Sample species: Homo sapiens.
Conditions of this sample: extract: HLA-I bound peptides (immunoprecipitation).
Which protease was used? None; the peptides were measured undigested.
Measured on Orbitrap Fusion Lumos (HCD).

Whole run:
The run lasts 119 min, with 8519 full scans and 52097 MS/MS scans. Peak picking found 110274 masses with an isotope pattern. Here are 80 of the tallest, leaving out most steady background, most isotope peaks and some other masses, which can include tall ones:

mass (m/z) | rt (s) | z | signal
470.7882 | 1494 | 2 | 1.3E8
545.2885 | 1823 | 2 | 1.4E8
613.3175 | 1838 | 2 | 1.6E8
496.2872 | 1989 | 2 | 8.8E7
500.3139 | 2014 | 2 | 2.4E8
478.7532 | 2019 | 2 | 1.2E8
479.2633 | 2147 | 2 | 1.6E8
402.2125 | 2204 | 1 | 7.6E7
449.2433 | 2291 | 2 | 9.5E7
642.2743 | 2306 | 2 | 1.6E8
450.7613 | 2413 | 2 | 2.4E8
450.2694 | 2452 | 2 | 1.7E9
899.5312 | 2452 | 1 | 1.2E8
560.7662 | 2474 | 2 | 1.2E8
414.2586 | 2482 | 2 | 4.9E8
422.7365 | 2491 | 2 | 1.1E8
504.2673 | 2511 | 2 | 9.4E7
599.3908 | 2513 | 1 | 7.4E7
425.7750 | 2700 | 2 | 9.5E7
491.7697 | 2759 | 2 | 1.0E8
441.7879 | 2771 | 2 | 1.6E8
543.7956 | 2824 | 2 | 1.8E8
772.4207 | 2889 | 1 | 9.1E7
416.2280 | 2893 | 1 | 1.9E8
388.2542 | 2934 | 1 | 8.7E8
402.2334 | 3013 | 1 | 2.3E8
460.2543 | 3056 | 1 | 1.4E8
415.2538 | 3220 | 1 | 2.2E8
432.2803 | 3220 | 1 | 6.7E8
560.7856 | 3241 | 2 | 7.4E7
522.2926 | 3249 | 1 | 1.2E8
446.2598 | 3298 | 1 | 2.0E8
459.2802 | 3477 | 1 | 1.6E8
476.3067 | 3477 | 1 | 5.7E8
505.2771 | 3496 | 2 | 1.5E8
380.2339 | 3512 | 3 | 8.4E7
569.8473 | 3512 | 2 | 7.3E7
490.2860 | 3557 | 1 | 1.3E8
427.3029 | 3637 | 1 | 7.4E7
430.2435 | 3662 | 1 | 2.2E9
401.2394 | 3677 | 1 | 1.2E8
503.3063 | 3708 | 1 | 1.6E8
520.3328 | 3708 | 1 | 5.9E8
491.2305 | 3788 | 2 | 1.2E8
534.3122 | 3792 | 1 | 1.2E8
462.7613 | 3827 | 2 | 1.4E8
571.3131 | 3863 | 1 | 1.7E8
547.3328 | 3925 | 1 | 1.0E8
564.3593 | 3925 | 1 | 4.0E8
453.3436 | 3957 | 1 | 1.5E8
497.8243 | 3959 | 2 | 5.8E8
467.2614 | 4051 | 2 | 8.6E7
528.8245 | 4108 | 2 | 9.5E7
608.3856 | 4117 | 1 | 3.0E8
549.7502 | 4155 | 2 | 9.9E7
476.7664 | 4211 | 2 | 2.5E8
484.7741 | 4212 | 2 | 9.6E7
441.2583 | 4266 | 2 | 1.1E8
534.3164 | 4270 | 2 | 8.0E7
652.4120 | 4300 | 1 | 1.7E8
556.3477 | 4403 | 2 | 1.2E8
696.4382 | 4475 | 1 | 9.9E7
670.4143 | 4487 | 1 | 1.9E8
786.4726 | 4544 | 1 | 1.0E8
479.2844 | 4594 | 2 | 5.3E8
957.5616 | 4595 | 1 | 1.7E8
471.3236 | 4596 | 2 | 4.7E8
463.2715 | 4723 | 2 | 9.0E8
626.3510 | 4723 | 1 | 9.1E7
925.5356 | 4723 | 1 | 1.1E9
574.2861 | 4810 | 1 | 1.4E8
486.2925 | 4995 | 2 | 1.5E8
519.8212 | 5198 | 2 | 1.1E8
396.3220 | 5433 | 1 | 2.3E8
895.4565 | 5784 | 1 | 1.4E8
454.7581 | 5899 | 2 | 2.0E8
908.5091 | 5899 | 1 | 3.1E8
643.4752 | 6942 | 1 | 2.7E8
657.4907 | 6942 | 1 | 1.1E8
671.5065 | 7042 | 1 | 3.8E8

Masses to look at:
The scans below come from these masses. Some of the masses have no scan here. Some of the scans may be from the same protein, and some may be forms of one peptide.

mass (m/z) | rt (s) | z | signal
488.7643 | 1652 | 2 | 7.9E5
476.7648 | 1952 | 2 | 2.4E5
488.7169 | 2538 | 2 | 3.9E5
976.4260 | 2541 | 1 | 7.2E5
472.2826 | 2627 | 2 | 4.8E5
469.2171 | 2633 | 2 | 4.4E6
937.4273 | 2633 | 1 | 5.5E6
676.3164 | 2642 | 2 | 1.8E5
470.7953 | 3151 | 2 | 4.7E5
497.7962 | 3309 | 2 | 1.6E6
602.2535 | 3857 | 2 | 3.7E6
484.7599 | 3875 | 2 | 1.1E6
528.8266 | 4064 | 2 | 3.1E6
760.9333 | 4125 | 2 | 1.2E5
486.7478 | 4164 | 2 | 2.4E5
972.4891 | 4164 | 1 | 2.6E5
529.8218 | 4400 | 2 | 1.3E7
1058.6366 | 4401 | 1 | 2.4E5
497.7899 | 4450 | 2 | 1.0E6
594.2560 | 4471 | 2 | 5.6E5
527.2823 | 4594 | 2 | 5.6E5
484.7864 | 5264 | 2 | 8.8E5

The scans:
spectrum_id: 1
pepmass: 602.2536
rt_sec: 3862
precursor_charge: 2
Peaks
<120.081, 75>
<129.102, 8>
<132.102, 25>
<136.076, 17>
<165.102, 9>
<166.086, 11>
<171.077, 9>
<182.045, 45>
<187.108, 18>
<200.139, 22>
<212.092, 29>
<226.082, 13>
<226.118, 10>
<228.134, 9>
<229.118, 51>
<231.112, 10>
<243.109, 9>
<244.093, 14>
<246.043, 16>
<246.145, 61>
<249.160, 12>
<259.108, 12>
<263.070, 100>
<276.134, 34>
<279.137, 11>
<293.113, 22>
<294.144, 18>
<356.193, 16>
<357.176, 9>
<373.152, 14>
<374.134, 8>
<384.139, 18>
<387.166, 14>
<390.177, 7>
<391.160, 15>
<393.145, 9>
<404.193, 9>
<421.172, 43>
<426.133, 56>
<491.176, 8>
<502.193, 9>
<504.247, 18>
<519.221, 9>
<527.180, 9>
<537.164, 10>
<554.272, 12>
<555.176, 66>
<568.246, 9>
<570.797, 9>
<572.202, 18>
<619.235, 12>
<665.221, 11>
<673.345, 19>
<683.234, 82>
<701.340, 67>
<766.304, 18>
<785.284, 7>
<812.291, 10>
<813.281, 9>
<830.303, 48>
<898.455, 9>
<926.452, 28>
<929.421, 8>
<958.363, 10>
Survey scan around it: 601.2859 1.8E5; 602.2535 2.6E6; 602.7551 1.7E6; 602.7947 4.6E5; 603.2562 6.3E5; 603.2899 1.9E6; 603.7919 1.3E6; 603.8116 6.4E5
Identified fragments: 263.070: b2+; 683.234: b5+; 120.081: immonium F; 555.176: b4+; 246.145: y2+; 426.133: b3+; 229.118: y2-NH3+; 830.303: b6+; 421.172: int. YEQ; 276.134: int. QF; 132.102: y1+; 293.113: int. YE; 504.247: y4-NH3+; 766.304: b6-CH4SO+; 136.076: immonium Y; 356.193: y3-H2O+; 619.235: b5-CH4SO+; 665.221: b5-H2O+; 812.291: b6-H2O+; 958.363: b7+; 537.164: b4-H2O+; 813.281: b6-NH3+; 228.134: y2-H2O+; 243.109: int. QN; 527.180: a4+; 357.176: y3-NH3+; 404.193: int. QFQ; 491.176: b4-CH4SO+; 390.177: int. FQN
Call: DM(+15.99)YEQFQNI
Reliability: 99%

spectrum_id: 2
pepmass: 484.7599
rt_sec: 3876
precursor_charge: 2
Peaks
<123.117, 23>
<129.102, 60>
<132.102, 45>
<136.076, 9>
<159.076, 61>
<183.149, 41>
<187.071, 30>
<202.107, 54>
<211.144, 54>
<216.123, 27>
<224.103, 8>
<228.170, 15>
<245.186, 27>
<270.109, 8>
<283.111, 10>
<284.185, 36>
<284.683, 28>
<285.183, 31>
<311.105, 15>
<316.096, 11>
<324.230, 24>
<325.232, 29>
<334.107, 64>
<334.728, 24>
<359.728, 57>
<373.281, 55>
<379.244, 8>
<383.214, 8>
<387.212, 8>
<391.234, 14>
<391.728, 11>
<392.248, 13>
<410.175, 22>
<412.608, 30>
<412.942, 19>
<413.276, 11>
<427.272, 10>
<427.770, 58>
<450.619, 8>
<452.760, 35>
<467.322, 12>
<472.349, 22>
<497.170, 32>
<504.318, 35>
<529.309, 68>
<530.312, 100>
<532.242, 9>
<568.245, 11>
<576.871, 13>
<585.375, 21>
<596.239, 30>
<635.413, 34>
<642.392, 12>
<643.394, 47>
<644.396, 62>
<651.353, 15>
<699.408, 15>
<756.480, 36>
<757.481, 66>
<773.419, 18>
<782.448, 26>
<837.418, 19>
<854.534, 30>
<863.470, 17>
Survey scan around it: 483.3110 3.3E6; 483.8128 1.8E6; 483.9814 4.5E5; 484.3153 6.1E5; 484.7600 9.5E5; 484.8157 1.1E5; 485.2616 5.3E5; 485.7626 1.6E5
Identified fragments: 334.107: b3+; 159.076: a2+; 359.728: y6-CH4SO++; 373.281: y3+; 132.102: y1+; 452.760: p-CH4SO++; 504.318: int. YVKL; 635.413: y5+; 497.170: b4+; 187.071: b2+; 596.239: b5+; 245.186: y2+; 782.448: y6+; 472.349: y4+; 410.175: int. M(+15.99)YV; 837.418: b7+; 773.419: b7-CH4SO+; 391.234: int. YVK; 316.096: b3-H2O+; 391.728: y6++; 568.245: a5+; 532.242: b5-CH4SO+; 136.076: immonium Y; 383.214: y6-NH3++; 270.109: b3-CH4SO+
Call: DAM(+15.99)YVKLI
Reliability: 99%

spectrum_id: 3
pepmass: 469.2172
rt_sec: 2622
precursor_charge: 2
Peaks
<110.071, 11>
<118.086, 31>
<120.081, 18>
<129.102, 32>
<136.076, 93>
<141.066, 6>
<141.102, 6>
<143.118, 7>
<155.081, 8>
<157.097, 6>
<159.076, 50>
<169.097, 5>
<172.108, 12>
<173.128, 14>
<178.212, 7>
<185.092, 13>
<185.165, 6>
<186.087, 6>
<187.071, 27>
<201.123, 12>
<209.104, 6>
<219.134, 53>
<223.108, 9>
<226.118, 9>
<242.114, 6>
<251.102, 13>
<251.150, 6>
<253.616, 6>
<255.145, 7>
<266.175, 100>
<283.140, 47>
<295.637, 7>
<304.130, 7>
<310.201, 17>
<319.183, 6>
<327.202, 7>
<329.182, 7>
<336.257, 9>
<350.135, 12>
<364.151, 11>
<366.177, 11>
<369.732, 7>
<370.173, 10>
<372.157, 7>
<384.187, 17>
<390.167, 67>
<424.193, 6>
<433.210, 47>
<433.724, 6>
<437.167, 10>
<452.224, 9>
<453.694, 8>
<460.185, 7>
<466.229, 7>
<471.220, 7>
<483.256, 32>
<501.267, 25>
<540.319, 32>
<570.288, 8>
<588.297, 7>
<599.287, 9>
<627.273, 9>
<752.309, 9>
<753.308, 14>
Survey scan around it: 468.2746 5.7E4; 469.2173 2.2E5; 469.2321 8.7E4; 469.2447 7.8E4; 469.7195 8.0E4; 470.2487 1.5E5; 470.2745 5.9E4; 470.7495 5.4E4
Identified fragments: 136.076: immonium Y; 219.134: y2+; 159.076: a2+; 283.140: int. PGQ; 483.256: y5-H2O+; 118.086: y1+; 187.071: b2+; 501.267: y5+; 384.187: int. PGQT; 201.123: y2-H2O+; 350.135: b3+; 437.167: b4+; 370.173: int. SPGQ; 570.288: y6-H2O+; 329.182: y3-H2O+; 588.297: y6+; 242.114: int. SPG
Call: DAYSPGQTV
Reliability: 98%

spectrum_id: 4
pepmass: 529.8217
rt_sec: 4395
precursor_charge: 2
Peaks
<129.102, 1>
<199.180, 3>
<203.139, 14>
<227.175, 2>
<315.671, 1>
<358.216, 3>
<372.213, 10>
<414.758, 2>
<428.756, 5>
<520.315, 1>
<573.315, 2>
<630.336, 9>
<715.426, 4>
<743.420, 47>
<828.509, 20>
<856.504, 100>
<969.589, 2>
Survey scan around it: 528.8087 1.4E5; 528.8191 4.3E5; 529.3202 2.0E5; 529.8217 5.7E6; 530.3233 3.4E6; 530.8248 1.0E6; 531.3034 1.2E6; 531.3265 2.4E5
Identified fragments: 856.504: b8+; 743.420: b7+; 828.509: a8+; 203.139: y2+; 372.213: b7++; 630.336: b6+; 428.756: b8++; 715.426: a7+; 199.180: int. LL-CO; 227.175: int. LL; 969.589: b9+; 573.315: b5+; 315.671: b6++
Call: RPYGVGLLIA
Reliability: 99%

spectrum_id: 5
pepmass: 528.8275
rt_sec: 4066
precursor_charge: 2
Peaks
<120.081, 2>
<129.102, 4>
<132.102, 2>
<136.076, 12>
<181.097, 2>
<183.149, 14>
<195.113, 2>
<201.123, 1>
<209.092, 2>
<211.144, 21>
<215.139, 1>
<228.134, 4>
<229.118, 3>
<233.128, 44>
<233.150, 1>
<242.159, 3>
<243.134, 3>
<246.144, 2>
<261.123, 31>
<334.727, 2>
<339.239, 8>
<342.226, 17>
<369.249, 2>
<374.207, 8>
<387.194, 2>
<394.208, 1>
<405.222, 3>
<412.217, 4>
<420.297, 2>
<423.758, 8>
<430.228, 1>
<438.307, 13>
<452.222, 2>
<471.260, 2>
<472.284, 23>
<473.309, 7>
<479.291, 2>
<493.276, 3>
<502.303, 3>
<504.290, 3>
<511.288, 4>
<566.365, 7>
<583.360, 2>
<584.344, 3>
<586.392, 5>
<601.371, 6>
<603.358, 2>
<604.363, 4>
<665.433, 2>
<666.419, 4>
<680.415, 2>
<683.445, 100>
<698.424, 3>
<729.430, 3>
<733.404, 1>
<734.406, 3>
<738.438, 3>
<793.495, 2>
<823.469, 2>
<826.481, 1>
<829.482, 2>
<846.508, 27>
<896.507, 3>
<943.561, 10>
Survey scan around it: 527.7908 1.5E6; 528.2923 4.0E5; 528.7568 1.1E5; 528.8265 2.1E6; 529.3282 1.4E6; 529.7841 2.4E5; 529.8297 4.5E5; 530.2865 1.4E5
Identified fragments: 683.445: y6+; 233.128: int. PY-CO; 261.123: int. PY; 846.508: y7+; 472.284: y8++; 211.144: b2+; 342.226: y6++; 183.149: a2+; 438.307: int. PIKV; 136.076: immonium Y; 943.561: y8+; 339.239: int. PIK; 423.758: y7++; 374.207: b3+; 473.309: y4+; 566.365: int. PIKVQ; 586.392: y5+; 228.134: y2-H2O+; 666.419: y6-NH3+; 698.424: int. PYPIKV; 229.118: y2-NH3+; 502.303: int. YPIK; 584.344: b5+; 246.144: y2+; 471.260: b4+; 793.495: b7-H2O+; 829.482: y7-NH3+
Call: IPYPIKVQV
Reliability: 99%

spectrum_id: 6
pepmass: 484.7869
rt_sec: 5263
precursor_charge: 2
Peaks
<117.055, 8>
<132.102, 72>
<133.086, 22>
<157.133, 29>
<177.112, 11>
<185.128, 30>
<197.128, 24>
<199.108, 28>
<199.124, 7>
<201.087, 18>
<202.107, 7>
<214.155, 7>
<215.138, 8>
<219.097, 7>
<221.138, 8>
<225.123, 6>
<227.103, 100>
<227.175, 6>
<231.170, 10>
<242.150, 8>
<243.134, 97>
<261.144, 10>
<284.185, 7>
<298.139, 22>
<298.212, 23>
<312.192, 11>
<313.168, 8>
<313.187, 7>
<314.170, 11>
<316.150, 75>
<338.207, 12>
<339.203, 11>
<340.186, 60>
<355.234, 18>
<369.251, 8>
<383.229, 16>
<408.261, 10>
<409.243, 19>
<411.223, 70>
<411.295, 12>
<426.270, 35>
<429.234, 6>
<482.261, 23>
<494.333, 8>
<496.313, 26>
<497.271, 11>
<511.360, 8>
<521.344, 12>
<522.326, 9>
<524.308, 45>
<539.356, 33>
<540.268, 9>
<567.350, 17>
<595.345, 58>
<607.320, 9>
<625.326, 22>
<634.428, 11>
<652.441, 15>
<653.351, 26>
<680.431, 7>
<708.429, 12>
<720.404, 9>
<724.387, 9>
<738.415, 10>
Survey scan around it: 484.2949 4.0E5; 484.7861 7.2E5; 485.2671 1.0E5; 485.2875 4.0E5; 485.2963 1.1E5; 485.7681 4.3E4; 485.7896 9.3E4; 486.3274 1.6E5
Identified fragments: 243.134: y2-H2O+; 132.102: y1+; 411.223: b4+; 340.186: int. PEI; 595.345: b6+; 524.308: b5+; 185.128: b2+; 157.133: a2+; 496.313: a5+; 653.351: int. PEIALE; 298.212: int. IAL; 298.139: int. APE; 567.350: a6+; 383.229: a4+; 708.429: b7+; 314.170: int. EIA; 261.144: y2+; 680.431: a7+
Call: IAPEIALEL
Reliability: 70%
Could also be: LAPELALEI [20%]
The sequence fits with Ile and with Leu.

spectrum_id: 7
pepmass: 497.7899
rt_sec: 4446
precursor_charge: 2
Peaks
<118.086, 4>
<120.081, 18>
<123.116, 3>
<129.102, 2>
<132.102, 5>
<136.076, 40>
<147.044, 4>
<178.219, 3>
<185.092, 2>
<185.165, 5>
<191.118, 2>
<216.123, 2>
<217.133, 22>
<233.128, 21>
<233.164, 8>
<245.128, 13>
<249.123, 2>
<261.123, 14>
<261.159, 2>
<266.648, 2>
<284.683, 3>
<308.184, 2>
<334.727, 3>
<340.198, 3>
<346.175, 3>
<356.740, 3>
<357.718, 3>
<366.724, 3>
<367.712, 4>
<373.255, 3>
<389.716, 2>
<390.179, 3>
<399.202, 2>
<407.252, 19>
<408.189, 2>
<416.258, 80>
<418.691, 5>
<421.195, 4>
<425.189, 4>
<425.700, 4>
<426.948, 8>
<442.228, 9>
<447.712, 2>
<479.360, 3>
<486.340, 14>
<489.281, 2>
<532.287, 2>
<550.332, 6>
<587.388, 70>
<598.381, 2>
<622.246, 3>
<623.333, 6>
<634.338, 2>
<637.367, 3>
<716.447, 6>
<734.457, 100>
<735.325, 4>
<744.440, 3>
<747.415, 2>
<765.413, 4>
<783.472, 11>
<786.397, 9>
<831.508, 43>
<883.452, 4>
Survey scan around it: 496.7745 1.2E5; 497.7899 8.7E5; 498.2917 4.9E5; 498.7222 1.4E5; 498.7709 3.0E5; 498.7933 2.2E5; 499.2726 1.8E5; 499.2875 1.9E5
Identified fragments: 734.457: y6+; 416.258: y7++; 587.388: y5+; 831.508: y7+; 136.076: immonium Y; 217.133: int. PF-CO; 233.128: a2+; 407.252: y7-H2O++; 120.081: immonium F; 261.123: b2+; 486.340: y4+; 245.128: int. PF; 716.447: y6-H2O+; 118.086: y1+; 373.255: y3+; 390.179: b3-H2O+; 346.175: int. PFT; 389.716: b6++; 489.281: p-NH3++; 249.123: int. FT; 408.189: b3+
Call: YPFTLRVV
Reliability: 99%

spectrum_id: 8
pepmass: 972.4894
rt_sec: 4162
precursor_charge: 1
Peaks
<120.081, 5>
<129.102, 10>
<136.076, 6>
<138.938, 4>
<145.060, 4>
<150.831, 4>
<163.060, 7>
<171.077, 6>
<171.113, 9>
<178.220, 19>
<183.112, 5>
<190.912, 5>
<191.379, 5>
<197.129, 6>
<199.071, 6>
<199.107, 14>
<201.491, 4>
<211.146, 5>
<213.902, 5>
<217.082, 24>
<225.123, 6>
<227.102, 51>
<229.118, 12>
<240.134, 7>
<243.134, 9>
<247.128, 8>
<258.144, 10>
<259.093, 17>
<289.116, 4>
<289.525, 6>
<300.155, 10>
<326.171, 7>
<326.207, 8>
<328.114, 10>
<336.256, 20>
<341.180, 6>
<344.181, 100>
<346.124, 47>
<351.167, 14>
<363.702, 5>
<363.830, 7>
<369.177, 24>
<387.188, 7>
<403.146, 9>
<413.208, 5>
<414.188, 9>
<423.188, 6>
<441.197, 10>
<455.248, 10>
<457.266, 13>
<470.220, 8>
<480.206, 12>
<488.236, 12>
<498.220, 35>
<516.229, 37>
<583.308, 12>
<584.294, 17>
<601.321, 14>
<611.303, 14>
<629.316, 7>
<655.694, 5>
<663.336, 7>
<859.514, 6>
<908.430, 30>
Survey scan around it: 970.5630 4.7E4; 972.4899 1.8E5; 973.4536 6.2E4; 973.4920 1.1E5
Identified fragments: 344.181: y3+; 346.124: int. SEE; 516.229: b5+; 498.220: b5-H2O+; 369.177: b4-H2O+; 601.321: a6+; 611.303: b6-H2O+; 457.266: y4+; 488.236: a5+; 229.118: y2-H2O+; 328.114: int. SEE-H2O; 258.144: b3+; 171.113: b2+; 247.128: y2+; 326.171: y3-H2O+; 629.316: b6+; 387.188: b4+
Call: GLSEEIPEV
Reliability: 99%

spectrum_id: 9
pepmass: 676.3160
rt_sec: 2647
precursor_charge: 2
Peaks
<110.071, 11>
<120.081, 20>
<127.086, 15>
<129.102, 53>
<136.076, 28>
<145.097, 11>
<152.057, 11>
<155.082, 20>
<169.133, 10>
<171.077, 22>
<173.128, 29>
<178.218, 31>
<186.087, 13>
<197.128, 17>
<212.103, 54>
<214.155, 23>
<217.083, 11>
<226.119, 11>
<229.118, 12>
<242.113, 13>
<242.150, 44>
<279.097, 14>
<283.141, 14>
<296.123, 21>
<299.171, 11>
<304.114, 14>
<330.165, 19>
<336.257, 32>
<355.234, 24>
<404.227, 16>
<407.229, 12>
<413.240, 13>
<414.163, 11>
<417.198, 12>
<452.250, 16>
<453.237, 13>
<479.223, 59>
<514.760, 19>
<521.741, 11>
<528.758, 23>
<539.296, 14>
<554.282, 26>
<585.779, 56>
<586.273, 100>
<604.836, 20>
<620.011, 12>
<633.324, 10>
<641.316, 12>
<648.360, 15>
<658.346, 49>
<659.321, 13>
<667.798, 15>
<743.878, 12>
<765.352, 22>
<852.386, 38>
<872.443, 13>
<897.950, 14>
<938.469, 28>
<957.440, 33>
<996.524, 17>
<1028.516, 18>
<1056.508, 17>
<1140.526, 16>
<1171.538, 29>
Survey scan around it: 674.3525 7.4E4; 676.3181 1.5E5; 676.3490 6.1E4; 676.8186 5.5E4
Identified fragments: -
Call: unassigned

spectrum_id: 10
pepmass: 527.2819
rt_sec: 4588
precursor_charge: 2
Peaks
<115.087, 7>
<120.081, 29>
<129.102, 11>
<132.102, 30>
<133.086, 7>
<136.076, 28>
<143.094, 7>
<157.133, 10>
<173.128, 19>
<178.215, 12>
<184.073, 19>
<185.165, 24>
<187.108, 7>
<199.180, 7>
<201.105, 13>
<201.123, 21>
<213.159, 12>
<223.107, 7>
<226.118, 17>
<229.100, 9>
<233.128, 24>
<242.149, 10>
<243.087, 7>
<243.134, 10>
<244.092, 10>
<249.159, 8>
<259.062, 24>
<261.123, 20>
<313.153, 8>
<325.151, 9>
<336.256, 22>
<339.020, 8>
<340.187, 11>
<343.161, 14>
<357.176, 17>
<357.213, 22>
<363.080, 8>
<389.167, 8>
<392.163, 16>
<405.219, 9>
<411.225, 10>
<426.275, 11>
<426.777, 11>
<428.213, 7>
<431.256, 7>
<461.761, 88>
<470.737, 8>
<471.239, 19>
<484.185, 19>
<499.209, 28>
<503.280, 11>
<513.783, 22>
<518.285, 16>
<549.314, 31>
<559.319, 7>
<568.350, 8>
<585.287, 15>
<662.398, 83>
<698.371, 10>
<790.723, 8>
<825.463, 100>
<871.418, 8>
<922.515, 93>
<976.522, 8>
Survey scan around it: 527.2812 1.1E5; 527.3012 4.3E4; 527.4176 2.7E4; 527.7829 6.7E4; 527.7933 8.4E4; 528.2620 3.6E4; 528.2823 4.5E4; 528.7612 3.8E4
Identified fragments: 825.463: y6+; 922.515: y7+; 461.761: y7++; 662.398: y5+; 549.314: y4+; 132.102: y1+; 120.081: immonium F; 136.076: immonium Y; 233.128: int. PY-CO; 261.123: int. PY; 392.163: b3+; 201.105: a2+; 229.100: b2+
Call: MPYLNRFI
Reliability: 99%

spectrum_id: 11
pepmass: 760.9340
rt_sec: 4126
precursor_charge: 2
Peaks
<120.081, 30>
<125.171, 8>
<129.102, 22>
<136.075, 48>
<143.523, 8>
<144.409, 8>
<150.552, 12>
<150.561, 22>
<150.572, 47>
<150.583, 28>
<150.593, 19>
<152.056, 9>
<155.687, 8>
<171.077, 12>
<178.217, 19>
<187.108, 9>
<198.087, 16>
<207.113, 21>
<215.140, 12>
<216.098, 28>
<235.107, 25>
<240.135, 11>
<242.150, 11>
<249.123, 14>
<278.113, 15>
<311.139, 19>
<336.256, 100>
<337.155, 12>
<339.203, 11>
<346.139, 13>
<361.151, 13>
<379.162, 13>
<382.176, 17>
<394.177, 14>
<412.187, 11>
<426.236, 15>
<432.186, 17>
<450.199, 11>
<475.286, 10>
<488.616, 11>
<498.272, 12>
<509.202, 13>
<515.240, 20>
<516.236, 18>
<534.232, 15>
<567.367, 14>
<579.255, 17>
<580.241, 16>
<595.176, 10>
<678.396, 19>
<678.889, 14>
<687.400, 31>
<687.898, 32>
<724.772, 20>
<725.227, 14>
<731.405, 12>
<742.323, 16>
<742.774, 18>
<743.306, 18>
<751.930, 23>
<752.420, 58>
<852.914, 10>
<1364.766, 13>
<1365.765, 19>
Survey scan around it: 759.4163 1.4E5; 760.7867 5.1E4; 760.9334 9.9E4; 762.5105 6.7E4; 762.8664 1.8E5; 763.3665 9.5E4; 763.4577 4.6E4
Identified fragments: -
Call: unidentified

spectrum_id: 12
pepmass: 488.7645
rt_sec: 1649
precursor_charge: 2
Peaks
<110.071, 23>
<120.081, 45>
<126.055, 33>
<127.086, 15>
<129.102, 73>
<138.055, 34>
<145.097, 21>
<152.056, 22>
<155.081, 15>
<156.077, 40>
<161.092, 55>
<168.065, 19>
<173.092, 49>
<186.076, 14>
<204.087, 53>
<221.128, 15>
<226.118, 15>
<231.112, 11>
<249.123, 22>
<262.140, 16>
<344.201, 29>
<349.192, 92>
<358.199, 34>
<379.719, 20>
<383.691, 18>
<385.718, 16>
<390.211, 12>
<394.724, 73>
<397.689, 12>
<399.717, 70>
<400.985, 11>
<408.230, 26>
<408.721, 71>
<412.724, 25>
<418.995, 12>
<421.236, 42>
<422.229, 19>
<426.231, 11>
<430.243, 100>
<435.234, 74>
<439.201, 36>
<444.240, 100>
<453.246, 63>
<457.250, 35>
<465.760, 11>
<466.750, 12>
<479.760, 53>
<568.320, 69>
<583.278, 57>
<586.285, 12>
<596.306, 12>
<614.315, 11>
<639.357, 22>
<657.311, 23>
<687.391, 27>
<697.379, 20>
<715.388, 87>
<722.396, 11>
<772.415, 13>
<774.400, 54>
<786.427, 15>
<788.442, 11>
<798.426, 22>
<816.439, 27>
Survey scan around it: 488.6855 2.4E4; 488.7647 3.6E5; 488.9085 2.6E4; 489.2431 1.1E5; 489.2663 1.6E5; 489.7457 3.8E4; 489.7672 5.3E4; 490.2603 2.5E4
Identified fragments: 444.240: b8++; 349.192: b6-H2O++; 715.388: b6+; 435.234: b8-H2O++; 408.721: b7++; 399.717: b7-H2O++; 568.320: b5+; 161.092: y2+; 479.760: p-H2O++; 173.092: int. TA; 120.081: immonium F; 358.199: b6++; 687.391: a6+; 816.439: b7+; 249.123: int. FT; 798.426: b7-H2O+; 145.097: int. TA-CO; 697.379: b6-H2O+; 262.140: y3+; 155.081: b2+; 127.086: a2+; 221.128: int. FT-CO; 788.442: a7+; 231.112: int. FT-H2O
Call: GPREKFTAA
Reliability: 99%

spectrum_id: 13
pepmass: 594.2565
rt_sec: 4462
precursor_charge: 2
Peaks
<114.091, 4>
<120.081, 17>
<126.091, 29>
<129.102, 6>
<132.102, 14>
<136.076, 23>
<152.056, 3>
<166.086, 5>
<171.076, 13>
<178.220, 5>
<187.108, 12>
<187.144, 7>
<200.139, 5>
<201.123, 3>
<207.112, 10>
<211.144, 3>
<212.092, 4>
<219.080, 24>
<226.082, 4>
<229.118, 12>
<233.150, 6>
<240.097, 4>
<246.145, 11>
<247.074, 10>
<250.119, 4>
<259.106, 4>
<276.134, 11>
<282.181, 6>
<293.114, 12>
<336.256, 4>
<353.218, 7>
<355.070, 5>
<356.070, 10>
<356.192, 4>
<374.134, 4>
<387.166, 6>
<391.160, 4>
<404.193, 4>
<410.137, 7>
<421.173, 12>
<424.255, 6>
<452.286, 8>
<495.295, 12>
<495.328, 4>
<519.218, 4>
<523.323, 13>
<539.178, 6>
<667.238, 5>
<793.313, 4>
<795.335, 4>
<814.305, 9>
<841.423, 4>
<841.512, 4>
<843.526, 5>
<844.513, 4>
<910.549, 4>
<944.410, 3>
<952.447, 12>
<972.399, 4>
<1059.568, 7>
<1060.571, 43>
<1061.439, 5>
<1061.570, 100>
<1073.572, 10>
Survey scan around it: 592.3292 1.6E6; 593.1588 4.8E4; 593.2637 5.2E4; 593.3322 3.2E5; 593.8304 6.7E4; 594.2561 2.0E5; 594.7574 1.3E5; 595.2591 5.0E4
Compared with scan 1, this peptide measures about 15.99 Da lighter. Recurring here: scan 1's y1+ and y2+. Shifted by that mass: scan 1's b2+ to 247.074, b3+ to 410.137, b4+ to 539.178, b5+ to 667.238, b6+ to 814.305.
Identified fragments: 219.080: a2+; 136.076: immonium Y; 120.081: immonium F; 132.102: y1+; 229.118: y2-NH3+; 421.173: int. YEQ; 246.145: y2+; 247.074: b2+; 814.305: b6+; 410.137: b3+; 539.178: b4+; 667.238: b5+; 114.091: y1-H2O+; 404.193: int. QFQ; 356.192: y3-H2O+
Call: DMYEQFQNI
Reliability: 99%

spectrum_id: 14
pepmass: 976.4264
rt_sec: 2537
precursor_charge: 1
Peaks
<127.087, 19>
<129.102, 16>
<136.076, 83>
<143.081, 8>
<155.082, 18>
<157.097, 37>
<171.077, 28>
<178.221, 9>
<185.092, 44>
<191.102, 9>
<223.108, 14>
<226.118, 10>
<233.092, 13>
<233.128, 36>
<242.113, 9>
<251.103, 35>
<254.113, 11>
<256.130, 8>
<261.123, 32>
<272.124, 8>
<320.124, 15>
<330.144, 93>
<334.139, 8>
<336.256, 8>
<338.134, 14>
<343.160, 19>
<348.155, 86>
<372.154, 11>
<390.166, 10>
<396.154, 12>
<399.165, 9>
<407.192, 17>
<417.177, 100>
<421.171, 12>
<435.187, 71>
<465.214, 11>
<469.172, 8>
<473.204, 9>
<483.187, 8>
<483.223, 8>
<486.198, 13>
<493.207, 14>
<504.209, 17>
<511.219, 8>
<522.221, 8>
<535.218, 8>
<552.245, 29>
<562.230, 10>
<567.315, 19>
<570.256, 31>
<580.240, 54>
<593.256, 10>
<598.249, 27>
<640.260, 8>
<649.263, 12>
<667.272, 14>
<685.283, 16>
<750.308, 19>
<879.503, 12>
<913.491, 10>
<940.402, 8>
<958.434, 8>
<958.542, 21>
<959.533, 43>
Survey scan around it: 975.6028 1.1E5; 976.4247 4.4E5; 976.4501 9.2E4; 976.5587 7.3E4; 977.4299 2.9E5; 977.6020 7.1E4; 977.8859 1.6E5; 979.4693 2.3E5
Identified fragments: 417.177: b4-H2O+; 348.155: b3+; 136.076: immonium Y; 435.187: b4+; 580.240: b5-H2O+; 185.092: b2+; 157.097: a2+; 570.256: a5+; 598.249: b5+; 407.192: a4+; 685.283: b6+; 320.124: int. SYS-H2O; 667.272: b6-H2O+; 338.134: int. SYS; 191.102: y2+; 511.219: int. PYSY
Call: SPYSYSTTA
Reliability: 99%

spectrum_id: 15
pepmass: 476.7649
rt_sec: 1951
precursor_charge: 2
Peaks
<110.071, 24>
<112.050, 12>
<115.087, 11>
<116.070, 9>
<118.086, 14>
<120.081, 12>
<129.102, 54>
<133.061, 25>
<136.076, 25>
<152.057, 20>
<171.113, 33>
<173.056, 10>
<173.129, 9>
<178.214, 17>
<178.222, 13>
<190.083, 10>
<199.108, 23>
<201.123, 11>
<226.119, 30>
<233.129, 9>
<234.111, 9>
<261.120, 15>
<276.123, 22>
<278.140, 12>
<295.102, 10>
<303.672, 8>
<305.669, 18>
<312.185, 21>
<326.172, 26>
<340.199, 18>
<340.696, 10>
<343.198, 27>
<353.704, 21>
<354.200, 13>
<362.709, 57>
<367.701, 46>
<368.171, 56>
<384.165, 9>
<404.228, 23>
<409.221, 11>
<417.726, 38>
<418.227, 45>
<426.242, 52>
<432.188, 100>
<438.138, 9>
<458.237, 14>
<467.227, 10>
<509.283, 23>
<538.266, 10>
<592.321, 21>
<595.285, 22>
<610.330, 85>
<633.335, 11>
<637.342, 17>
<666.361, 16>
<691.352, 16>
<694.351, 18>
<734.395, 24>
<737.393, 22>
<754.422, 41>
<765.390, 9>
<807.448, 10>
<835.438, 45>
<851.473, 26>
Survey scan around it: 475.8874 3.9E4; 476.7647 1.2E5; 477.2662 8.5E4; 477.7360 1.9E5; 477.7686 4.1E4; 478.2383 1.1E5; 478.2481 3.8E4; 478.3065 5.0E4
Identified fragments: 610.330: b6+; 426.242: b4+; 418.227: b8++; 835.438: b8+; 754.422: y7+; 417.726: y8-NH3++; 171.113: a2+; 343.198: y3+; 326.172: y3-NH3+; 851.473: y8+; 199.108: b2+; 509.283: int. PARPS; 737.393: y7-NH3+; 592.321: b6-H2O+; 305.669: b6++; 666.361: y6-NH3+; 118.086: y1+; 354.200: b7++; 409.221: b4-NH3+; 807.448: a8+
Call: TPARPSPQV
Reliability: 99%

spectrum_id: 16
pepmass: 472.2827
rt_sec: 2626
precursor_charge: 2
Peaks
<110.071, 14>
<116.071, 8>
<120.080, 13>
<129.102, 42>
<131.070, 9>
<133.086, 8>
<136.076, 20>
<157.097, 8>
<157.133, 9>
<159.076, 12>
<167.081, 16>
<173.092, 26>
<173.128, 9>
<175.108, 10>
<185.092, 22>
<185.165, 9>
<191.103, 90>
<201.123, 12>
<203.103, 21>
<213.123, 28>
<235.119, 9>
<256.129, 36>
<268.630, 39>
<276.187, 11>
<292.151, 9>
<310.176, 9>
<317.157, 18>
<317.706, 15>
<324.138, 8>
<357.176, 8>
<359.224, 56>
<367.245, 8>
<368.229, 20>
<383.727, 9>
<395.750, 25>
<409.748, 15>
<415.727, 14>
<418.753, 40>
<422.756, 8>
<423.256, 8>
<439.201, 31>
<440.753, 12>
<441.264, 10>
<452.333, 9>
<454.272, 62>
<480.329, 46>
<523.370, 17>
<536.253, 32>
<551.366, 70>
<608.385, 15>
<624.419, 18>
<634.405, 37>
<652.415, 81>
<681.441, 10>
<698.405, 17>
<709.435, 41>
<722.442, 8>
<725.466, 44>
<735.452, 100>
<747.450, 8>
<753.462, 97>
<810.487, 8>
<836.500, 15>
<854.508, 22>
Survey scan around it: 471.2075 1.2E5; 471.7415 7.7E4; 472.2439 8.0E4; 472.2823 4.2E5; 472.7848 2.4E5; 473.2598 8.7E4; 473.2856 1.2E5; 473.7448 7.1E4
Identified fragments: 735.452: b7-H2O+; 753.462: b7+; 191.103: y2+; 652.415: b6+; 551.366: b5+; 480.329: b4+; 725.466: a7+; 418.753: b8-H2O++; 634.405: b6-H2O+; 173.092: y2-H2O+; 854.508: b8+; 185.092: int. TT-H2O; 203.103: int. TT; 368.229: b7-H2O++; 624.419: a6+; 523.370: a5+; 317.706: b6-H2O++; 836.500: b8-H2O+; 276.187: b5++; 175.108: int. TT-CO; 292.151: y3+; 452.333: a4+; 367.245: b3+
Call: RPLLATTTA
Reliability: 99%

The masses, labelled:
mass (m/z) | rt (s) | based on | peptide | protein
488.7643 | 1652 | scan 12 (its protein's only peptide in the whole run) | GPREKFTAA | IFT52 (rests on one peptide)
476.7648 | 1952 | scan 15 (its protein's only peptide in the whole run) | TPARPSPQV | ROBO4 (rests on one peptide)
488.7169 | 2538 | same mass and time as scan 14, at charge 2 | SPYSYSTTA | TTR of Bos taurus, a contaminant
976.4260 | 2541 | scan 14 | SPYSYSTTA | TTR of Bos taurus, a contaminant
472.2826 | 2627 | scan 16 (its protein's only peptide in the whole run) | RPLLATTTA | SETD2 (rests on one peptide)
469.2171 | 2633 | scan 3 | DAYSPGQTV | C5
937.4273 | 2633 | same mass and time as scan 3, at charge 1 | DAYSPGQTV | C5
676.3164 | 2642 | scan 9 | unlabelled | -
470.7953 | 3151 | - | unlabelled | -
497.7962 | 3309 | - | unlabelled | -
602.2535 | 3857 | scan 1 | DM(+15.99)YEQFQNI | SRP54
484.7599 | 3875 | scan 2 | DAM(+15.99)YVKLI | ELOC
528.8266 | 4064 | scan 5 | IPYPIKVQV | C5
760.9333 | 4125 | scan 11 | unlabelled | -
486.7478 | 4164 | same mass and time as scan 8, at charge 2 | GLSEEIPEV | AGMO
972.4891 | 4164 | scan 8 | GLSEEIPEV | AGMO
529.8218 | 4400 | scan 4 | RPYGVGLLIA | PSMA1
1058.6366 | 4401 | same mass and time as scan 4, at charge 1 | RPYGVGLLIA | PSMA1
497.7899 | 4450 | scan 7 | YPFTLRVV | USP32 (or a close relative)
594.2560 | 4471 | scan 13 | DMYEQFQNI | SRP54
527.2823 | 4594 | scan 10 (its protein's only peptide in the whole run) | MPYLNRFI | SWAP70 (rests on one peptide)
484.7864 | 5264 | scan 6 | IAPEIALEL (I or L uncertain) | ELOC (or a close relative)

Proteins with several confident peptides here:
- Scans 2 and 6: 2 peptides of Elongin-C (ELOC, Q15369). These scans cover residues 15-22 and 95-103 of its 112 residues. 1 of the peptides could also come from a close relative.
- Scans 3 and 5: 2 peptides of Complement C5 (C5, P01031). These scans cover residues 367-375 and 580-588 of its 1676 residues.